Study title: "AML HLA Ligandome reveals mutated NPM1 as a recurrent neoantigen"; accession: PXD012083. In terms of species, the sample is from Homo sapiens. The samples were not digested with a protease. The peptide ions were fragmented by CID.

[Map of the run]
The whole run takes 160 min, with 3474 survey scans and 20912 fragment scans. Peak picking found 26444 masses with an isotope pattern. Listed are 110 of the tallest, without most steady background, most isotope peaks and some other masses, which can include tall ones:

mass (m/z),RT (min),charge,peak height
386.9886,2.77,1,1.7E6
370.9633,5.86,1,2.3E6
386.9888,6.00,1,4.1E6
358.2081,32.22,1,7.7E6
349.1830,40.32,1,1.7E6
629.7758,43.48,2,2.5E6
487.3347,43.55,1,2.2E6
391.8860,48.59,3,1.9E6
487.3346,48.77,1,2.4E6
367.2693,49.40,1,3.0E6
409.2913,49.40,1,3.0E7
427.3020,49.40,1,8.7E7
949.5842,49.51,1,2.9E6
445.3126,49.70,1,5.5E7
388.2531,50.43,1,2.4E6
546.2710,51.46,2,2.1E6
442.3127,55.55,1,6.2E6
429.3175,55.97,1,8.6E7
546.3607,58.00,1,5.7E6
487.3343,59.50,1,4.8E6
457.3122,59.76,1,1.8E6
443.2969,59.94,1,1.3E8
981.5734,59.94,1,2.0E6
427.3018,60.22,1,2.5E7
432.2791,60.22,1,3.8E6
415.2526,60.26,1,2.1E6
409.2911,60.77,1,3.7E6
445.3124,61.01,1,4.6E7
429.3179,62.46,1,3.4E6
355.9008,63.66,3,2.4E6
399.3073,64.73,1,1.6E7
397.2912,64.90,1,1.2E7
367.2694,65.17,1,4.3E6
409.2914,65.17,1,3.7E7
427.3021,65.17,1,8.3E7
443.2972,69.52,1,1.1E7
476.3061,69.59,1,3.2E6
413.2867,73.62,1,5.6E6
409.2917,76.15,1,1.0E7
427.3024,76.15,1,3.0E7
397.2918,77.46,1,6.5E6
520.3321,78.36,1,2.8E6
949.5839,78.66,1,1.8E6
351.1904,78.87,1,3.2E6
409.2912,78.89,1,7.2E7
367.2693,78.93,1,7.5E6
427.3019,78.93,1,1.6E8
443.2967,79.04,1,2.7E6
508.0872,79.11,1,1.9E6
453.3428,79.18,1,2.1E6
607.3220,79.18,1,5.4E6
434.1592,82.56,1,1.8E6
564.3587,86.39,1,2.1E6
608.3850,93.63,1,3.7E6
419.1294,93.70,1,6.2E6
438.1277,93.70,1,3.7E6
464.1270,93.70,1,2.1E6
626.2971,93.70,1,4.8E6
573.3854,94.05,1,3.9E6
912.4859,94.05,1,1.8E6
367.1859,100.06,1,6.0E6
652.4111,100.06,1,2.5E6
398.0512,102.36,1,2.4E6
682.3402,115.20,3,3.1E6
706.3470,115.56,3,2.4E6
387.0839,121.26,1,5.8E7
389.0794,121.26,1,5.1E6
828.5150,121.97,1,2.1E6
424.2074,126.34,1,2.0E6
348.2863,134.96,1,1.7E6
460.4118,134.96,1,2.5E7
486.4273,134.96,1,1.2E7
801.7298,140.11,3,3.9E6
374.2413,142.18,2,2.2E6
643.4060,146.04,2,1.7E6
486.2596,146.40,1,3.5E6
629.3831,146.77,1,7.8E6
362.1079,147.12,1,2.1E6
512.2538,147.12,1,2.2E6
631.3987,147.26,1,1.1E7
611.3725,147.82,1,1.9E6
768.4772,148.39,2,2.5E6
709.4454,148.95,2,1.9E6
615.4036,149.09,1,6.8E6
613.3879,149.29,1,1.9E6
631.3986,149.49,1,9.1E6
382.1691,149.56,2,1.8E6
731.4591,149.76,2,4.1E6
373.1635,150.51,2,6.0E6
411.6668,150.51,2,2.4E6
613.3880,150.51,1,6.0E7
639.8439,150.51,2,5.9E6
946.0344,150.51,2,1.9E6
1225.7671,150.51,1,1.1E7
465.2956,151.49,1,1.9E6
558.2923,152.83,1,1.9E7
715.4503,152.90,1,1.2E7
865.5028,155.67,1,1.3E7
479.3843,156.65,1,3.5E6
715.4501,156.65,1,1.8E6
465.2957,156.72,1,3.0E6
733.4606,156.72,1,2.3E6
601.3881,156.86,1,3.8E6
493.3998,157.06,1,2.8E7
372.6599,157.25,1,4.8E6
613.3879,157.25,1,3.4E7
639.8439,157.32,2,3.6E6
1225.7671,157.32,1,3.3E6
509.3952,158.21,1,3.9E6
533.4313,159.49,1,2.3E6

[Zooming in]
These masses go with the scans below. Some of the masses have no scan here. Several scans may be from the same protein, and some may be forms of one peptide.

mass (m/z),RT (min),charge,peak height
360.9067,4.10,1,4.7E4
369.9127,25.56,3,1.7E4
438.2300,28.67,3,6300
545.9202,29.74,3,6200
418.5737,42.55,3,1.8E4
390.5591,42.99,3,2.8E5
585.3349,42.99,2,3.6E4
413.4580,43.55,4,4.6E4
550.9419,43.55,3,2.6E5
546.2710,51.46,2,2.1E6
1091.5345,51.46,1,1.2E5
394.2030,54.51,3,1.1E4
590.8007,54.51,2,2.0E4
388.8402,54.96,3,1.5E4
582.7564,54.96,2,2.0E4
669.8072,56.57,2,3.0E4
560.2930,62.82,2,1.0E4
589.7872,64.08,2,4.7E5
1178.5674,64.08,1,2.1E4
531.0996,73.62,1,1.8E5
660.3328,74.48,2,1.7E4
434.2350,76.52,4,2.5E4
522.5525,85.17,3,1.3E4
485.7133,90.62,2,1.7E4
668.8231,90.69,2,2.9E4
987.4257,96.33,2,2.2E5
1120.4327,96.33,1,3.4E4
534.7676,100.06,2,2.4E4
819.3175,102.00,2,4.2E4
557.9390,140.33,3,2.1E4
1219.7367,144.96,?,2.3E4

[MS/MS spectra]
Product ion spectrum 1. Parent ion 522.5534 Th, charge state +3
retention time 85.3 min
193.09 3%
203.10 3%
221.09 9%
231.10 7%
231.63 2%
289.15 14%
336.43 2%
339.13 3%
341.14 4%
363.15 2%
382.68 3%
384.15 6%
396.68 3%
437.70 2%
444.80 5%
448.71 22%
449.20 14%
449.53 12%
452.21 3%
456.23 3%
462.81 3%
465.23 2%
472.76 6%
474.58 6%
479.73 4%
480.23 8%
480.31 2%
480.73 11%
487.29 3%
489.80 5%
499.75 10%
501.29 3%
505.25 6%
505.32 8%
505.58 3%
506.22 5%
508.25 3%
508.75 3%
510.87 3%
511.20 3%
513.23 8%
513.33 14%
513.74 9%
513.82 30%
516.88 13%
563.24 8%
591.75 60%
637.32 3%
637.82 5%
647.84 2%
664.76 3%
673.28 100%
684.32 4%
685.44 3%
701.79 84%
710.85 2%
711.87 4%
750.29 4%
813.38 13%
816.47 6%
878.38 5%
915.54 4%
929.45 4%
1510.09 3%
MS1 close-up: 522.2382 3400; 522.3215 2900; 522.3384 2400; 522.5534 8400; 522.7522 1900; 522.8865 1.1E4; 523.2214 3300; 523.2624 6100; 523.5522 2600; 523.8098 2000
What each peak is:
y3++ +RMR	231.63
y4++ +D	289.15
y7++ +GFD	448.71
y8++ +D	506.22
y9++ +N	563.24
y10++ +G	591.75
y11++ +Y	673.28
y12++ +G	701.79
b2+ +YG	221.09
b3+ +Y	384.15
parent-NH3+++	516.88
Top hit: YGYGNDGFDDRMR (confident)
From: Heterogeneous nuclear ribonucleoprotein H3 (HNRNPH3, P31942)

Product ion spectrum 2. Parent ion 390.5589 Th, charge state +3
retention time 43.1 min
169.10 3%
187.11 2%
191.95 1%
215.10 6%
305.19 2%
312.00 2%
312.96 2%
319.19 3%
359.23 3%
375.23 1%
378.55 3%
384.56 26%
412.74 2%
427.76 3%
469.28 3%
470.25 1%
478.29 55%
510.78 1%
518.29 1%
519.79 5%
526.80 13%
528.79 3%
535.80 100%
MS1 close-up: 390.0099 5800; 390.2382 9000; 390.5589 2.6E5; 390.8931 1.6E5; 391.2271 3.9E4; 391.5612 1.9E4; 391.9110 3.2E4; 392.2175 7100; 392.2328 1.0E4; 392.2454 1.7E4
What each peak is:
y6++	359.23
y7++ +H	427.76
y8++ +T	478.29
y8+++	319.19
y9++ +D	535.80
b2+ +VD	215.10
b9++	519.79
y8-H2O++	469.28
y9-H2O++	526.80
b9-H2O++	510.78
a2+	187.11
parent-H2O+++	384.56
Top hit: VDTHSKRTLL (confident)
From: Vimentin (VIM, P08670)

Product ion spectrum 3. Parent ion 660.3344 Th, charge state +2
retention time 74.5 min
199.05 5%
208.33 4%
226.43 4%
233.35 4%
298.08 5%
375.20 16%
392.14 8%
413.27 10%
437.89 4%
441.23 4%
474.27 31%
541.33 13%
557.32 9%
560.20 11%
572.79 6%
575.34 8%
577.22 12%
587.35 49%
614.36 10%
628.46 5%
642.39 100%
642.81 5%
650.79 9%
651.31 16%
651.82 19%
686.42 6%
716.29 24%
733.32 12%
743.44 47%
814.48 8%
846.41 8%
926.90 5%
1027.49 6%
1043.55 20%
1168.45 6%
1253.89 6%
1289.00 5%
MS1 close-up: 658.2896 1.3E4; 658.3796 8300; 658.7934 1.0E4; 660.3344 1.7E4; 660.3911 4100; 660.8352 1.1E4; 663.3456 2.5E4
What each peak is:
y3+ +NNK	375.20
y4+ +V	474.27
y5+ +I	587.35
y6+ +V	686.42
y7+ +G	743.44
y8+ +A	814.48
y10+ +DN	1043.55
b3+ +FED	392.14
b5+ +NA	577.22
b7+ +GV	733.32
b8+ +I	846.41
b5-NH3+	560.20
b7-NH3+	716.29
parent-NH3++	651.82
Top hit: FEDNAGVIVNNK (confident)
From: Large ribosomal subunit protein uL14 (RPL23, P62829)

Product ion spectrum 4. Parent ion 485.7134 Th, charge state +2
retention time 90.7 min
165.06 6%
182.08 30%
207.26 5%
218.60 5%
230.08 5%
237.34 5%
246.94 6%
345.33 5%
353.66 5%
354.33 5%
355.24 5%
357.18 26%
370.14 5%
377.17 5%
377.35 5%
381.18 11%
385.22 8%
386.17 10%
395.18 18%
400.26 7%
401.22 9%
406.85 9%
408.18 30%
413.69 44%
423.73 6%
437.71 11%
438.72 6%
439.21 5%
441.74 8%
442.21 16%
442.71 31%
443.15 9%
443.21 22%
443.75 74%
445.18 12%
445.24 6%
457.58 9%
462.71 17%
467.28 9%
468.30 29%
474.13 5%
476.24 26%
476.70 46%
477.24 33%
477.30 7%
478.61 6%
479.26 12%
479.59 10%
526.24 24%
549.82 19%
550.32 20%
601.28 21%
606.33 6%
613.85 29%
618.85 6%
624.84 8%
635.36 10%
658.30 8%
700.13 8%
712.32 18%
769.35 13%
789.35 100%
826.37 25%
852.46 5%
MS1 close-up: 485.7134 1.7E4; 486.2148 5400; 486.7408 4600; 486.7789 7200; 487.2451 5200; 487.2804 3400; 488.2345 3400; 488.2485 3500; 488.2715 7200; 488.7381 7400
What each peak is:
y1+ +Y	182.08
y3+ +GM	370.14
y4+ +R	526.24
y5+ +W	712.32
y6+ +G	769.35
y7+ +G	826.37
y7++	413.69
y8++ +G	442.21
b5+	445.18
b6+ +R	601.28
b7+ +G	658.30
b8+ +M	789.35
b8++	395.18
b8-H2O++	386.17
parent-H2O++	476.70
Top hit: SGGGWRGMY (confident)
From: Heterogeneous nuclear ribonucleoprotein H3 (HNRNPH3, P31942)

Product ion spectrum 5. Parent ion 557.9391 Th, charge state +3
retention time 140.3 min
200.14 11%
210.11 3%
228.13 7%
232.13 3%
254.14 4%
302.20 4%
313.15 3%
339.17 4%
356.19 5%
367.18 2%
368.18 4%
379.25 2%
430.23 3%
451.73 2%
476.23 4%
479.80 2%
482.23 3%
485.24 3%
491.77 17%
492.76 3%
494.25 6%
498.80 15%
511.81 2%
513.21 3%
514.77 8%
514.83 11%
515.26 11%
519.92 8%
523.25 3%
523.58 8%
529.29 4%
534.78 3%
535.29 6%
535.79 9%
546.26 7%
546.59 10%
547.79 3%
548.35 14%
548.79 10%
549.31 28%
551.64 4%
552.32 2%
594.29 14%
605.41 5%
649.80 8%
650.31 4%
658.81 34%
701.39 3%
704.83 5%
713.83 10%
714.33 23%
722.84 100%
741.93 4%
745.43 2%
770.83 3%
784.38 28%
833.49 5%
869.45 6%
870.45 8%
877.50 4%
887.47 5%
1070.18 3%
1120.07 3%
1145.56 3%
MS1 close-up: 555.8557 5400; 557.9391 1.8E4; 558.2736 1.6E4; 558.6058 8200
What each peak is:
y7++	494.25
y9++ +AE	594.29
y10++ +E	658.81
y11++ +Q	722.84
y11+++	482.23
y12+++ +L	519.92
b2+ +NL	228.13
b3+ +Q	356.19
b4+ +E	485.24
y10-H2O++	649.80
y11-H2O++	713.83
y11-NH3++	714.33
b3-NH3+	339.17
a2+	200.14
Top hit: NLQEAEEWYKSKF (fairly confident)
From: Vimentin (VIM, P08670)

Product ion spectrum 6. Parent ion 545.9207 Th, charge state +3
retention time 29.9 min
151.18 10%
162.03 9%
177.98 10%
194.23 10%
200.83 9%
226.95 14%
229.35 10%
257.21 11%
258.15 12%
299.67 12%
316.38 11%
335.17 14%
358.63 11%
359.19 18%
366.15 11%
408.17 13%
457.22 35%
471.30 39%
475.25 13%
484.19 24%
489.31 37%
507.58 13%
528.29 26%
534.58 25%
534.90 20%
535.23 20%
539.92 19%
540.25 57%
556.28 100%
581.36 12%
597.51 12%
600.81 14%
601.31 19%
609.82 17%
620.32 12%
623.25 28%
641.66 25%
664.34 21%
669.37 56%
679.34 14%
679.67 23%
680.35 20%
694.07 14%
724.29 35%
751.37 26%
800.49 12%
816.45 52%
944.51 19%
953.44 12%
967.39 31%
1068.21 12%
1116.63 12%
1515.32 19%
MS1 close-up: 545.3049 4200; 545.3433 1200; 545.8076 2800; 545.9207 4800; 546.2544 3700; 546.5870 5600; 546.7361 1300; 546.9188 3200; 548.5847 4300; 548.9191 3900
What each peak is:
y3+ +HHD	408.17
y5+ +SQ	623.25
y6+ +T	724.29
y8+ +NE	967.39
y8++	484.19
b4+	457.22
b5+ +V	556.28
b6+ +I	669.37
a5+	528.29
parent-H2O+++	539.92
parent-NH3+++	540.25
Top hit: RDGQVINETSQHHD (fairly confident)
From: Vimentin (VIM, P08670)

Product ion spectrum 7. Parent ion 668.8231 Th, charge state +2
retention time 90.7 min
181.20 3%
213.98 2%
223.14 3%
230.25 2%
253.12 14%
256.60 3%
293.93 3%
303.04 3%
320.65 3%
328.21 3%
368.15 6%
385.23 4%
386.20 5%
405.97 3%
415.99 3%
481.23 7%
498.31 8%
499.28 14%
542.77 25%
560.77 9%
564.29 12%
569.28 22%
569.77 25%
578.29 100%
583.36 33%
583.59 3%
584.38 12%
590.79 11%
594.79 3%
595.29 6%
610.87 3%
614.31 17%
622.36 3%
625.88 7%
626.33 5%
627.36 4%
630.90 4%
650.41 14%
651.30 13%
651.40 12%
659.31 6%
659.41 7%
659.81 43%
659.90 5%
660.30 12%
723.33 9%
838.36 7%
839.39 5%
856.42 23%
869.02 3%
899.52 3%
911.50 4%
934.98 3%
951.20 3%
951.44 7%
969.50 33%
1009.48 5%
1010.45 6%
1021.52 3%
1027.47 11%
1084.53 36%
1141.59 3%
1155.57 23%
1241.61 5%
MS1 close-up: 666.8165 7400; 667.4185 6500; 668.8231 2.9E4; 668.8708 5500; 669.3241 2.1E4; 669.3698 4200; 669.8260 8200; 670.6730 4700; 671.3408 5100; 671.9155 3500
What each peak is:
y2+ +AY	253.12
y3+ +D	368.15
y4+ +L	481.23
y6+ +NQ	723.33
y7+ +D	838.36
y8+ +L	951.44
b3+ +KEQ	386.20
b4+ +L	499.28
b5+ +D	614.31
b7+ +NQ	856.42
b8+ +L	969.50
b9+ +D	1084.53
b9++	542.77
b10+ +A	1155.57
b10++	578.29
b7-NH3+	839.39
b10-H2O++	569.28
b10-NH3++	569.77
parent-H2O++	659.81
parent-NH3++	660.30
Top hit: KEQLDNQLDAY (confident)
From: Chromatin target of PRMT1 protein (CHTOP, Q9Y3Y2)

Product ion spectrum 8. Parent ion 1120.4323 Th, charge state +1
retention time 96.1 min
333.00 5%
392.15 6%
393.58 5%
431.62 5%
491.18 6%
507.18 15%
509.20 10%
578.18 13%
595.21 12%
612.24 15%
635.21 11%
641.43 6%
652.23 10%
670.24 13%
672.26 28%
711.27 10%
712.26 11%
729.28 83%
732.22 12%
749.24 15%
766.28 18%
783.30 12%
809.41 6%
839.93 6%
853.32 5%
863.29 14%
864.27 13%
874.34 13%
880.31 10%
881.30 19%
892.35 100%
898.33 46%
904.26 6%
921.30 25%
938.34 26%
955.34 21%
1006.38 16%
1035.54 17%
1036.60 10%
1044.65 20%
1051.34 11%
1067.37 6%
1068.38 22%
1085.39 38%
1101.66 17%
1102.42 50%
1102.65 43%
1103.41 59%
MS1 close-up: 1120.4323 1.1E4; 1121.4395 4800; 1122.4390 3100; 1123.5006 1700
What each peak is:
y5+	509.20
y6+ +Y	672.26
y7+ +G	729.28
y8+ +Y	892.35
y9+ +N	1006.38
b3+ +NNY	392.15
b5+ +GY	612.24
b7+ +GN	783.30
b8+ +D	898.33
b9+ +G	955.34
y5-H2O+	491.18
y7-H2O+	711.27
y7-NH3+	712.26
y8-H2O+	874.34
b5-NH3+	595.21
b6-NH3+	652.23
b7-NH3+	766.28
b8-H2O+	880.31
b8-NH3+	881.30
parent-H2O+	1102.42
parent-NH3+	1103.41
Top hit: NNYGYGNDGF (confident)
From: Heterogeneous nuclear ribonucleoprotein H3 (HNRNPH3, P31942)

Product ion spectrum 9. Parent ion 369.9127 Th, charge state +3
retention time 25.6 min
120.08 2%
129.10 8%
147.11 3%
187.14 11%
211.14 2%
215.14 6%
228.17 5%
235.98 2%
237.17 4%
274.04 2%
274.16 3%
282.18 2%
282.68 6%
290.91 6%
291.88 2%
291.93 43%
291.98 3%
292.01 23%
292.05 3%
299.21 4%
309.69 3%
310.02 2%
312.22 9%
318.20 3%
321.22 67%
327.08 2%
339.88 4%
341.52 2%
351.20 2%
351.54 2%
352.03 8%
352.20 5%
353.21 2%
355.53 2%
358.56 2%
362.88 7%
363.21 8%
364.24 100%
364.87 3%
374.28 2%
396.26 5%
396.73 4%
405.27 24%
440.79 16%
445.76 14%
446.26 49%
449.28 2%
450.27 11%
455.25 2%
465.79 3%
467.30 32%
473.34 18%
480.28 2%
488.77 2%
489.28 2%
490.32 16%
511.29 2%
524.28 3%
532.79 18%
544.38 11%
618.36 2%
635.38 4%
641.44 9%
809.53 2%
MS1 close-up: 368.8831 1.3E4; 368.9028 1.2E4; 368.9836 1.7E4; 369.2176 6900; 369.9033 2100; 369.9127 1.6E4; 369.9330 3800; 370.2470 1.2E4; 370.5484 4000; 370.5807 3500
What each peak is:
y1+ +K	147.11
y3+ +VK	374.28
y4+ +V	473.34
y4++	237.17
y5+ +A	544.38
y6+ +P	641.44
y6++	321.22
y8+ +PA	809.53
y8++	405.27
y9++ +A	440.79
y10++ +V	490.32
b2+ +KV	228.17
b3+ +A	299.21
b4+ +P	396.26
b5+ +A	467.30
b6++ +P	282.68
b7+ +A	635.38
b7++	318.20
y1-H2O+	129.10
b2-NH3+	211.14
b3-NH3+	282.18
b5-H2O+	449.28
b5-NH3+	450.27
b6-NH3++	274.16
b7-NH3+	618.36
b7-NH3++	309.69
parent-NH3+++	364.24
Top hit: KVAPAPAVVKK (confident)
From: Large ribosomal subunit protein eL8 (RPL7A, P62424)

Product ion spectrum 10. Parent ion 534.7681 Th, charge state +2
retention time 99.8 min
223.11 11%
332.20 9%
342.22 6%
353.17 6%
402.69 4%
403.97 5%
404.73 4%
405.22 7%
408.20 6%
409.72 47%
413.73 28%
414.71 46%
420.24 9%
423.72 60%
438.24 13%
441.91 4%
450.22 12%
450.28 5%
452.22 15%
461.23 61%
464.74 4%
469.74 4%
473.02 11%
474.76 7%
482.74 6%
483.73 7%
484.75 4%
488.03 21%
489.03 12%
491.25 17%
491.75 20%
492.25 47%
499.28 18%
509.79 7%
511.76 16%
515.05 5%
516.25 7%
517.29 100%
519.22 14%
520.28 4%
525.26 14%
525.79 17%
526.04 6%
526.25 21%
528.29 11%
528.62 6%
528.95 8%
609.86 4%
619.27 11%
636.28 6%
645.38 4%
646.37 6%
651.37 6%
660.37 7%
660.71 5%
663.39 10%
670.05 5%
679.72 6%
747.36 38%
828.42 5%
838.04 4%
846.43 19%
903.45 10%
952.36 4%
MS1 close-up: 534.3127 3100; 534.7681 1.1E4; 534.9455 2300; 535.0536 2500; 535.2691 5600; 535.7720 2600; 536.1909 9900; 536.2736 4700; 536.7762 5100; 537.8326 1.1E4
What each peak is:
y2+ +GF	223.11
y4+ +KV	450.28
y6+ +GR	663.39
y6++	332.20
y7++ +Y	413.73
b5+	619.27
b6+ +K	747.36
b7+ +V	846.43
b7++	423.72
b8+ +G	903.45
b8++	452.22
y6-NH3+	646.37
y7-NH3++	405.22
b7-H2O+	828.42
b7-H2O++	414.71
parent-NH3++	526.25
int(GRK)	342.22
Top hit: [Gln->pyro-Glu]-QMYGRKVGF (confident)
From: WW domain-binding protein 11 (WBP11, Q9Y2W2)

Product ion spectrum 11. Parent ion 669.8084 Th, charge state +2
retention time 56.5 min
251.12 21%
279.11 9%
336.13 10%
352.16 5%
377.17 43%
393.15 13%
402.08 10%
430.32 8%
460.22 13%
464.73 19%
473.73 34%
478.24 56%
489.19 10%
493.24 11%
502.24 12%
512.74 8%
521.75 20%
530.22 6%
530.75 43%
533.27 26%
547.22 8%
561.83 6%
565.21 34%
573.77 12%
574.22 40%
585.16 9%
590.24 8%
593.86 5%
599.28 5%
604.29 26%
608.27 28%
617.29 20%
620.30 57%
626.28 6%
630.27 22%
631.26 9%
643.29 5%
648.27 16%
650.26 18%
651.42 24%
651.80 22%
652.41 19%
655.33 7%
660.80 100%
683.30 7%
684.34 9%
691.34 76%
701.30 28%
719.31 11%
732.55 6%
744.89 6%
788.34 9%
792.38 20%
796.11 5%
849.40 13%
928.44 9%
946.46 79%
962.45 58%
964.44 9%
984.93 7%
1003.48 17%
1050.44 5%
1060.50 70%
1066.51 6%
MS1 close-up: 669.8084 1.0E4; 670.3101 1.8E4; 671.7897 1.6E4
What each peak is:
y4+	377.17
y5+ +R	533.27
y6+ +S	620.30
y7+ +A	691.34
y8+ +T	792.38
y9+ +G	849.40
y10+ +P	946.46
y10++	473.73
y11+ +G	1003.48
y11++	502.24
y12+ +G	1060.50
y12++	530.75
y13++ +F	604.29
b2+ +MF	279.11
b3+ +G	336.13
b4+ +G	393.15
b6+ +PG	547.22
b7+ +T	648.27
b8+ +A	719.31
b10+ +SR	962.45
b12++ +PS	573.77
b13++ +S	617.29
y10-H2O+	928.44
y10-H2O++	464.73
y11-H2O++	493.24
b7-H2O+	630.27
b8-H2O+	701.30
b9-H2O+	788.34
b11-NH3++	521.75
b13-H2O++	608.27
a2+	251.12
parent-H2O++	660.80
Top hit: MFGGPGTASRPSSS (confident)
From: Vimentin (VIM, P08670)

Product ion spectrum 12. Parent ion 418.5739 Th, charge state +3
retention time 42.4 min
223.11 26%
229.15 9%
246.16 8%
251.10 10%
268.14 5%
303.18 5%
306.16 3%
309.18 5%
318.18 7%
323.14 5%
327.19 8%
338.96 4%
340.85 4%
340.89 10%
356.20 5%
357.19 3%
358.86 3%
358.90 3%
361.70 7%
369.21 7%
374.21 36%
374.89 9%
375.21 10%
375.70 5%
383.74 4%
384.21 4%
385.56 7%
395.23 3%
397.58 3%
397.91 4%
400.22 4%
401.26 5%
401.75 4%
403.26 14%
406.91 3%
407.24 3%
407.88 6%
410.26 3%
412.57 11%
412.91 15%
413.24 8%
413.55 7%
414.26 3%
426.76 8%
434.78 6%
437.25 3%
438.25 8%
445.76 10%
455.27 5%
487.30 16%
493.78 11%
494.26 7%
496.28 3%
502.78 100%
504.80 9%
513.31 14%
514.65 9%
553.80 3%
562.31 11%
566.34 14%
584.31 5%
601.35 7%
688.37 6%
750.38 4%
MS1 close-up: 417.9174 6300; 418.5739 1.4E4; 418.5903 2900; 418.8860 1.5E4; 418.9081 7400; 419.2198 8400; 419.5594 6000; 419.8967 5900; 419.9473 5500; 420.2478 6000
What each peak is:
y2+ +AR	246.16
y3+ +Q	374.21
y4+ +I	487.30
y5+ +N	601.35
y6+ +S	688.37
y8++ +GK	437.25
b2+ +[Gln->pyro-Glu]-QR	268.14
b4+ +LG	438.25
b5+ +K	566.34
b6++ +S	327.19
b7++ +N	384.21
y3-H2O+	356.20
y3-NH3+	357.19
y5-NH3+	584.31
y7-NH3++	400.22
b6-H2O++	318.18
b7-NH3+	750.38
b7-H2O++	375.21
b7-NH3++	375.70
b9-NH3++	496.28
parent-H2O+++	412.57
parent-H2O+++ iso1	412.91
Top hit: [Gln->pyro-Glu]-QRLGKSNIQAR (confident)
From: Chromatin target of PRMT1 protein (CHTOP, Q9Y3Y2)

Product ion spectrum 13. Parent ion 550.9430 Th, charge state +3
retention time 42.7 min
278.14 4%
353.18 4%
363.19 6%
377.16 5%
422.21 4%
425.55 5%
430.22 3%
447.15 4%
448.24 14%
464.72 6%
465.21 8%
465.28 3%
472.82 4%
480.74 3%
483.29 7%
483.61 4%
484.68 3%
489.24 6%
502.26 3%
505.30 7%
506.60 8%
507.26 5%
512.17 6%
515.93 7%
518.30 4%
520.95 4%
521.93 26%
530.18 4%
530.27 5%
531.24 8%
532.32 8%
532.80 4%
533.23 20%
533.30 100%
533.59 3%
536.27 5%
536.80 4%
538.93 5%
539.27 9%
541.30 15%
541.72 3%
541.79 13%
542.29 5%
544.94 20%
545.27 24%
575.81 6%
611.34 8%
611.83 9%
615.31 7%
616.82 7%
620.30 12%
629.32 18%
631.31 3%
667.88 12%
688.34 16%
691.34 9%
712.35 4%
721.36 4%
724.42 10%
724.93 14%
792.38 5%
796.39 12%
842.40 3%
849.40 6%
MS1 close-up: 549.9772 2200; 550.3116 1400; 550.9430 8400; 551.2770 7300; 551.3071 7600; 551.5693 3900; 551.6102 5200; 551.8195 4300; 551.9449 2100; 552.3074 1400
Compared with scan 11, the neutral mass is about 312.20 Da heavier. Recurring here: that scan's y4+, y6+, y7+, y8+ and y9+.
What each peak is:
y4+	377.16
y6+ +SR	620.30
y7+ +A	691.34
y8+ +T	792.38
y9+ +G	849.40
b6++	353.18
b8++ +PG	430.22
b9++ +T	480.74
y10-H2O++	464.72
y10-NH3++	465.21
b5-NH3+	631.31
b6-NH3+	688.34
b8-NH3+	842.40
b10-H2O++	507.26
b12-NH3++	629.32
b14-NH3++	721.36
parent-H2O+++	544.94
parent-NH3+++	545.27
Top hit: RRMFGGPGTASRPSSS (fairly confident)
From: Vimentin (VIM, P08670)

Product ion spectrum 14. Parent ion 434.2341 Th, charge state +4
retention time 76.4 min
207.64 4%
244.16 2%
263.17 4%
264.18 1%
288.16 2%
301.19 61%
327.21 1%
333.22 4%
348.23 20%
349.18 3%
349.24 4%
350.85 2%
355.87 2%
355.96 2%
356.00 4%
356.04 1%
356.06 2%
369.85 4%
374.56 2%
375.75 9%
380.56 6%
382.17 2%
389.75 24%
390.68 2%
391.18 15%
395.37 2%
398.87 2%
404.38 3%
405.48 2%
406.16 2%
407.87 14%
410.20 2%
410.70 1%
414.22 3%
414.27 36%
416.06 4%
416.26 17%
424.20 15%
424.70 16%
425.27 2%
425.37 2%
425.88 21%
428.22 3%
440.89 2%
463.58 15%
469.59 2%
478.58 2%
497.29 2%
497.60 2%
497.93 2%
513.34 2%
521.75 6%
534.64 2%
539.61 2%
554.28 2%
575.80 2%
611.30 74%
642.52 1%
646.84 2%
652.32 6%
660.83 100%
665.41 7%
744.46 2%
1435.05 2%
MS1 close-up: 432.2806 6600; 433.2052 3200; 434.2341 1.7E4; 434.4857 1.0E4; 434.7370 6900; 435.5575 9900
What each peak is:
y2+ +PK	244.16
y3+ +G	301.19
y4+ +L	414.27
y4++	207.64
y5+ +V	513.34
y13+++	497.29
y14++++ +E	405.48
b8+++	350.85
b9++ +G	554.28
b9+++	369.85
b10++ +N	611.30
b10+++	407.87
b11++ +V	660.83
b11+++	440.89
b12+++ +L	478.58
b13+++ +G	497.60
b11-NH3++	652.32
b13+++ iso1	497.93
Top hit: DEIRRHWGGNVLGPK (confident)
From: Large ribosomal subunit protein eL8 (RPL7A, P62424)

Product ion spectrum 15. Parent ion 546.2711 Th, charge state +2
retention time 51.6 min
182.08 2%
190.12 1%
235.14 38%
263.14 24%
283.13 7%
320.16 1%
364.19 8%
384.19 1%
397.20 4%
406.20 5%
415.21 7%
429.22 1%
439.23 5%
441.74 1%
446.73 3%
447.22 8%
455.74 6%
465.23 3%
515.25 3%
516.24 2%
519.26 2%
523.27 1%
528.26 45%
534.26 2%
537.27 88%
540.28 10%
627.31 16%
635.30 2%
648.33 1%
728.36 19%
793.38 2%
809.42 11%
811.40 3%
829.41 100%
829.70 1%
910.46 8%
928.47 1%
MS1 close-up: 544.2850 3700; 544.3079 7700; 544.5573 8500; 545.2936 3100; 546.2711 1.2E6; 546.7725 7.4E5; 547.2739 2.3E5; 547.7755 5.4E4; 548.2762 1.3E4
What each peak is:
y1+ +Y	182.08
y2+ +T	283.13
y3+ +R	439.23
y4+ +T	540.28
y5+ +S	627.31
y6+ +T	728.36
y7+ +T	829.41
y7++	415.21
y8+ +V	928.47
b2+ +YV	263.14
b3+ +T	364.19
b4+ +T	465.23
b7+ +STR	809.42
b8+ +T	910.46
b8++	455.74
y7-H2O+	811.40
y7-H2O++	406.20
b4-H2O+	447.22
b5-H2O+	534.26
b6-H2O+	635.30
b8-H2O++	446.73
a2+	235.14
parent-H2O++	537.27
Top hit: YVTTSTRTY (confident)
From: Vimentin (VIM, P08670)

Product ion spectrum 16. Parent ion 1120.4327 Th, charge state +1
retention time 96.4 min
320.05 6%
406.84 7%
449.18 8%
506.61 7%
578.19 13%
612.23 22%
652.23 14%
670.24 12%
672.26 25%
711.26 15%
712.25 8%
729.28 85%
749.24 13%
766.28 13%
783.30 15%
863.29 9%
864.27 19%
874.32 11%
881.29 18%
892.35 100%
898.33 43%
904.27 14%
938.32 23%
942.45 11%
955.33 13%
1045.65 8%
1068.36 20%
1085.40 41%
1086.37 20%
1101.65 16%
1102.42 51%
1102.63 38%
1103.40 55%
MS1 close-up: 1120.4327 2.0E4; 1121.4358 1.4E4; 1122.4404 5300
Same precursor as scan 8 and at about the same time. Shared peaks include scan 8's b5+, b7+, b8+, y6+, y7+ and y8+.
What each peak is:
y6+	672.26
y7+ +G	729.28
y8+ +Y	892.35
b4+	449.18
b5+ +Y	612.23
b7+ +GN	783.30
b8+ +D	898.33
y7-H2O+	711.26
y7-NH3+	712.25
y8-H2O+	874.32
b6-NH3+	652.23
b7-NH3+	766.28
b8-NH3+	881.29
b9-NH3+	938.32
parent-H2O+	1102.42
parent-NH3+	1103.40
Top hit: NNYGYGNDGF (confident)
From: Heterogeneous nuclear ribonucleoprotein H3 (HNRNPH3, P31942)

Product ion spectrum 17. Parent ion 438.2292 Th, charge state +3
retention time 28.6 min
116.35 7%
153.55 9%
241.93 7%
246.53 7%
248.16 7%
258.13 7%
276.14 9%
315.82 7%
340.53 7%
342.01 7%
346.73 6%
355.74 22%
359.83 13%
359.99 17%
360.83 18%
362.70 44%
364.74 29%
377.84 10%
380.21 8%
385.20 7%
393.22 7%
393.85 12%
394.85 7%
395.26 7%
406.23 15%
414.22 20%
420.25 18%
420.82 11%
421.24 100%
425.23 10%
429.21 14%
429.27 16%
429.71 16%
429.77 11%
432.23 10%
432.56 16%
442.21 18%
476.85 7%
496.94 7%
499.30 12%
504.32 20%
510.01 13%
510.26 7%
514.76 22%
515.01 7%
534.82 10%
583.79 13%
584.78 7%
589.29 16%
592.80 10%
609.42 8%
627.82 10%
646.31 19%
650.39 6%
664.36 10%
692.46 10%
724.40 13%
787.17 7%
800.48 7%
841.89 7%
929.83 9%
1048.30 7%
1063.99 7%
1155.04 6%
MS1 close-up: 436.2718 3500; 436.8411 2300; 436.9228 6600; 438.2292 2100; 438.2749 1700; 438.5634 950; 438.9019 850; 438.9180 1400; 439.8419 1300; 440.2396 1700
What each peak is:
y2+ +TK	248.16
y4+ +QK	504.32
y6+ +GY	724.40
y6++	362.70
b5+	385.20
b6+ +G	442.21
b7+ +F	589.29
b8+ +G	646.31
b12++	583.79
a6+	414.22
parent-H2O+++	432.23
parent-NH3+++	432.56
Top hit: RGGGGGFGYQKTK (confident)
From: ATP-dependent RNA helicase DDX18 (DDX18, Q9NVP1)

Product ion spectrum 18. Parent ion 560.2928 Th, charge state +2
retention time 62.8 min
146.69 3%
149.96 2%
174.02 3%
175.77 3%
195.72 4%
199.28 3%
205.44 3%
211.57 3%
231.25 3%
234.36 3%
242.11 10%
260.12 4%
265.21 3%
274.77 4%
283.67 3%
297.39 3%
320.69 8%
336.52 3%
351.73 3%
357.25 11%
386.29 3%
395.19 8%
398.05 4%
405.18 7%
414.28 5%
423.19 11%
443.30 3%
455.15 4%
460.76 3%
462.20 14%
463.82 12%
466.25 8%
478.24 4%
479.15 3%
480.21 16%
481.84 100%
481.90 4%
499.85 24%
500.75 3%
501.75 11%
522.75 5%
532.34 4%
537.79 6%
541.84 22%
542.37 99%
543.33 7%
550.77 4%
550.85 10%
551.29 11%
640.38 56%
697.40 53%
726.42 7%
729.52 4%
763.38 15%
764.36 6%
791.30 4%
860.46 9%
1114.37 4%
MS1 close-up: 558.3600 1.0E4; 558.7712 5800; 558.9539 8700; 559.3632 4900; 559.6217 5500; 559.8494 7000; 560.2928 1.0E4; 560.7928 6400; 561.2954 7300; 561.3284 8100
What each peak is:
y5+	543.33
y6+ +P	640.38
y6++	320.69
y7+ +G	697.40
y8+ +Y	860.46
b3+ +TSA	260.12
b4+ +Y	423.19
b5+ +G	480.21
b10++	501.75
b3-H2O+	242.11
b4-H2O+	405.18
b5-H2O+	462.20
a4+	395.19
parent-H2O++	551.29
Top hit: TSAYGPPTRAV (confident)
From: WW domain-binding protein 11 (WBP11, Q9Y2W2)

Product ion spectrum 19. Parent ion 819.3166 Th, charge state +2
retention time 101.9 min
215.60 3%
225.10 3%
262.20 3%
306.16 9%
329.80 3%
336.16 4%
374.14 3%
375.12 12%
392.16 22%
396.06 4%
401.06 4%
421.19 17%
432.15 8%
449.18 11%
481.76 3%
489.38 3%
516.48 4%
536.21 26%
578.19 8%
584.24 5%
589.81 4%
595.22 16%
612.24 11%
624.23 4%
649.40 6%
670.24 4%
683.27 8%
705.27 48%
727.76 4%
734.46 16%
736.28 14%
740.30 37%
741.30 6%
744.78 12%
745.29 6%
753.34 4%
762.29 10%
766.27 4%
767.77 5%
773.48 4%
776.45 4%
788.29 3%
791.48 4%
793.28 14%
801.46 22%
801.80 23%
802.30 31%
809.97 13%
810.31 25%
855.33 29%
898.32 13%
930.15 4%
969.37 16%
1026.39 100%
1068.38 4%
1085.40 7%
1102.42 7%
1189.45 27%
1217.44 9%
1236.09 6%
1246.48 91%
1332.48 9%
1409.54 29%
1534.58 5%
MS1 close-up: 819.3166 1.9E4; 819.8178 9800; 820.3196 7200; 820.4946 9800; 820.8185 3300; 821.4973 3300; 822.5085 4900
Compared with scan 16, this peptide measures about 517.19 Da heavier. The peaks in common include scan 16's b4+, b5+ and b8+. Moved by the same mass: that scan's y6+ to 1189.45 (y10+ here), y7+ to 1246.48 (y11+ here), y8+ to 1409.54 (y12+ here).
What each peak is:
y2+ +RM	306.16
y3+ +D	421.19
y4+ +D	536.21
y5+ +F	683.27
y6+ +G	740.30
y7+ +D	855.33
y8+ +N	969.37
y9+ +G	1026.39
y10+ +Y	1189.45
y11+ +G	1246.48
y12+ +Y	1409.54
y12++	705.27
y13++ +N	762.29
b3+ +NNY	392.16
b4+ +G	449.18
b5+ +Y	612.24
b8+ +GND	898.32
b10+ +GF	1102.42
b11+ +D	1217.44
b12+ +D	1332.48
b13++ +R	744.78
b3-H2O+	374.14
b3-NH3+	375.12
b4-NH3+	432.15
b5-NH3+	595.22
b7-NH3+	766.27
b10-NH3+	1085.40
b13-NH3++	736.28
parent-H2O++	810.31
Top hit: NNYGYGNDGFDDRM (confident)
From: Heterogeneous nuclear ribonucleoprotein H3 (HNRNPH3, P31942)

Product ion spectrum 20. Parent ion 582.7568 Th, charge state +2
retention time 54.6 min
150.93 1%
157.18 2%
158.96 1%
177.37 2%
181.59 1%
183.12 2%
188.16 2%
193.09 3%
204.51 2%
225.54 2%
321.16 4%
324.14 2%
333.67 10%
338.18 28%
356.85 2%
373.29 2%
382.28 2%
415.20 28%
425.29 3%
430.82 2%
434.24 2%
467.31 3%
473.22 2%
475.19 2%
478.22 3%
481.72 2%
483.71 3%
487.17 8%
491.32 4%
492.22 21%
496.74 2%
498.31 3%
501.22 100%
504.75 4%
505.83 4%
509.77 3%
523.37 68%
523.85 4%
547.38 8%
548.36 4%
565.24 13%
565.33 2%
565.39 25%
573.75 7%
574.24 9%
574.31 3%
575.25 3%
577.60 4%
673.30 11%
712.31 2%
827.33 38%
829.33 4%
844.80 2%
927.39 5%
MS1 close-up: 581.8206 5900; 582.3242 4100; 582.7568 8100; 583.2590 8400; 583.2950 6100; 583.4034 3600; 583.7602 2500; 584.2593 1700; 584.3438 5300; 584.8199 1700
What each peak is:
y2+ +RY	338.18
y5+ +GYD	673.30
y6++ +R	415.20
b4+	492.22
b6+ +GY	712.31
b7+ +D	827.33
y2-NH3+	321.16
y7-NH3+	927.39
b4-NH3+	475.19
b8-NH3++	483.71
a2+	193.09
parent-H2O++	573.75
parent-NH3++	574.24
Top hit: GYDRGYDRY (fairly confident)
From: Transformer-2 protein homolog alpha (TRA2A, Q13595)

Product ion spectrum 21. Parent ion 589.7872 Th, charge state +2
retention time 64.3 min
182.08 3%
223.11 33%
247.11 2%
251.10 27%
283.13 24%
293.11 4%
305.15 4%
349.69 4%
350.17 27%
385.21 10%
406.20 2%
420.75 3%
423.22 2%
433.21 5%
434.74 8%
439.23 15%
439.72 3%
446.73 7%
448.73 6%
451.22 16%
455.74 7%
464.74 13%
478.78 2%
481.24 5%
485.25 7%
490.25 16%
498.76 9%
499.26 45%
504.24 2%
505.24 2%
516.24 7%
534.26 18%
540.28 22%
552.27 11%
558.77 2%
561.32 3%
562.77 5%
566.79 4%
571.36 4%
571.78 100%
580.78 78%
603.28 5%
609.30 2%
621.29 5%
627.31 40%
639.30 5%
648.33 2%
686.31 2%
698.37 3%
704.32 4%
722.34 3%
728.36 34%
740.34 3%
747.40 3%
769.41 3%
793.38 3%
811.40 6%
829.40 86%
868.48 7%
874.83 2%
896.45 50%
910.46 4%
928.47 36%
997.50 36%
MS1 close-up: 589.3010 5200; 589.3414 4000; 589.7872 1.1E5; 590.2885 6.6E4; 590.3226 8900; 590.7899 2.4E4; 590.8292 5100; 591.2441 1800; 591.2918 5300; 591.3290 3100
Against scan 15, the neutral mass is about 87.03 Da heavier. Recurring here: scan 15's y2+, y3+, y4+, y5+, y6+, y7+ and y8+. Shifted by that mass: that scan's b2+ to 350.17 (b3+ here), b3+ to 451.22 (b4+ here), b4+ to 552.27 (b5+ here), b7+ to 896.45 (b8+ here), b8+ to 997.50 (b9+ here).
What each peak is:
y2+ +TY	283.13
y3+ +R	439.23
y4+ +T	540.28
y5+ +S	627.31
y6+ +T	728.36
y7+ +T	829.40
y8+ +V	928.47
y8++	464.74
b2+ +SY	251.10
b3+ +V	350.17
b4+ +T	451.22
b5+ +T	552.27
b6+ +S	639.30
b7+ +T	740.34
b8+ +R	896.45
b8++	448.73
b9+ +T	997.50
y5-H2O+	609.30
y5-H2O++	305.15
y7-H2O+	811.40
y7-H2O++	406.20
y8-H2O+	910.46
y8-H2O++	455.74
b4-H2O+	433.21
b5-H2O+	534.26
b6-H2O+	621.29
b7-H2O+	722.34
b8-H2O++	439.72
b9-H2O++	490.25
a2+	223.11
a4+	423.22
parent-H2O++	580.78
Top hit: SYVTTSTRTY (confident)
From: Vimentin (VIM, P08670)

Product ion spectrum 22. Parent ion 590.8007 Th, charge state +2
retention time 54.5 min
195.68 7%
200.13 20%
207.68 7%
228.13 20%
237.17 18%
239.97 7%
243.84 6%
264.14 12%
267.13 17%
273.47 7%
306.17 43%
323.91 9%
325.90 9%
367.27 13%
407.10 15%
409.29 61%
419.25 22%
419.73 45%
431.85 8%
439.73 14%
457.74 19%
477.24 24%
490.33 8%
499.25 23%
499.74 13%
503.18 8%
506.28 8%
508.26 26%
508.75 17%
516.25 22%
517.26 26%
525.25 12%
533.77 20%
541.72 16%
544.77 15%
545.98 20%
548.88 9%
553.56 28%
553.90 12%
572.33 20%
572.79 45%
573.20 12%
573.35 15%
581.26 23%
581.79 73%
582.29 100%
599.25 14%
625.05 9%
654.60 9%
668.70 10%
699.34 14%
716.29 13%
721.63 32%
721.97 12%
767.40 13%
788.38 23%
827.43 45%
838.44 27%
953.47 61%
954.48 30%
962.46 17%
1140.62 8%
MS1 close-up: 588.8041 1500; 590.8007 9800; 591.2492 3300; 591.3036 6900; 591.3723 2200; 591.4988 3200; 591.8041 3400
What each peak is:
y2+ +TF	267.13
y6+	767.40
y7+ +A	838.44
y7++	419.73
y8+ +D	953.47
y8++	477.24
y9++ +L	533.77
b2+ +NL	228.13
b6+	699.34
b7+ +K	827.43
b8++ +S	457.74
b9++ +T	508.26
b9-H2O++	499.25
b9-NH3++	499.74
a2+	200.13
parent-H2O++	581.79
parent-NH3++	582.29
Top hit: NLDAREKSTF (confident)
From: Bcl-2-associated transcription factor 1 (BCLAF1, Q9NYF8)

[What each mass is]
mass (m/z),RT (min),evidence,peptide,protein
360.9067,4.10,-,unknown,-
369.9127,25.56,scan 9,KVAPAPAVVKK,RPL7A
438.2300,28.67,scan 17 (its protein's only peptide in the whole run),RGGGGGFGYQKTK,DDX18 (rests on one peptide)
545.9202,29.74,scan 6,RDGQVINETSQHHD,VIM
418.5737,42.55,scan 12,[Gln->pyro-Glu]-QRLGKSNIQAR,CHTOP
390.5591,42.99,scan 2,VDTHSKRTLL,VIM
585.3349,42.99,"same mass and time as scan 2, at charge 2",VDTHSKRTLL,VIM
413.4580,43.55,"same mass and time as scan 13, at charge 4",RRMFGGPGTASRPSSS,VIM
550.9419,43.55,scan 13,RRMFGGPGTASRPSSS,VIM
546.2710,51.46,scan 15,YVTTSTRTY,VIM
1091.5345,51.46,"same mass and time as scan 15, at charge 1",YVTTSTRTY,VIM
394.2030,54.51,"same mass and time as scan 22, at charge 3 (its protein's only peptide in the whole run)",NLDAREKSTF,BCLAF1 (rests on one peptide)
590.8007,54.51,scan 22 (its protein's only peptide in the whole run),NLDAREKSTF,BCLAF1 (rests on one peptide)
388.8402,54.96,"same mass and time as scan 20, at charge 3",GYDRGYDRY,TRA2A
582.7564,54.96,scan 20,GYDRGYDRY,TRA2A
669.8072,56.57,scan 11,MFGGPGTASRPSSS,VIM
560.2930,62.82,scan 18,TSAYGPPTRAV,WBP11
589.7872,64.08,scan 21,SYVTTSTRTY,VIM
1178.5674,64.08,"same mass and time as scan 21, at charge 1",SYVTTSTRTY,VIM
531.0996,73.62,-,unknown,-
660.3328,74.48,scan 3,FEDNAGVIVNNK,RPL23
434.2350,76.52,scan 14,DEIRRHWGGNVLGPK,RPL7A
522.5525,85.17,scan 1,YGYGNDGFDDRMR,HNRNPH3
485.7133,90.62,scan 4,SGGGWRGMY,HNRNPH3
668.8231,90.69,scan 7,KEQLDNQLDAY,CHTOP
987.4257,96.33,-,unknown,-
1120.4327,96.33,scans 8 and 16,NNYGYGNDGF,HNRNPH3
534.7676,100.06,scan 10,[Gln->pyro-Glu]-QMYGRKVGF,WBP11
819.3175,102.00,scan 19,NNYGYGNDGFDDRM,HNRNPH3
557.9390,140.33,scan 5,NLQEAEEWYKSKF,VIM
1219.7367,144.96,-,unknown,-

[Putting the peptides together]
- Scans 1, 4, 8, 16 and 19: 4 peptides of Heterogeneous nuclear ribonucleoprotein H3 (HNRNPH3, P31942). These scans cover residues 157-171 and 338-346 of its 346 residues.
- Scans 2, 5, 6, 11, 13, 15 and 21: 7 peptides of Vimentin (VIM, P08670). These scans cover residues 12-27, 29-38, 283-295, 434-443 and 450-463 of its 466 residues.
- Scans 7 and 12: 2 peptides of Chromatin target of PRMT1 protein (CHTOP, Q9Y3Y2). These scans cover residues 77-87 and 213-223 of its 248 residues.
- Scans 9 and 14: 2 peptides of Large ribosomal subunit protein eL8 (RPL7A, P62424). These scans cover residues 11-21 and 231-245 of its 266 residues.
- Scans 10 and 18: 2 peptides of WW domain-binding protein 11 (WBP11, Q9Y2W2). These scans cover residues 170-180 and 213-221 of its 641 residues.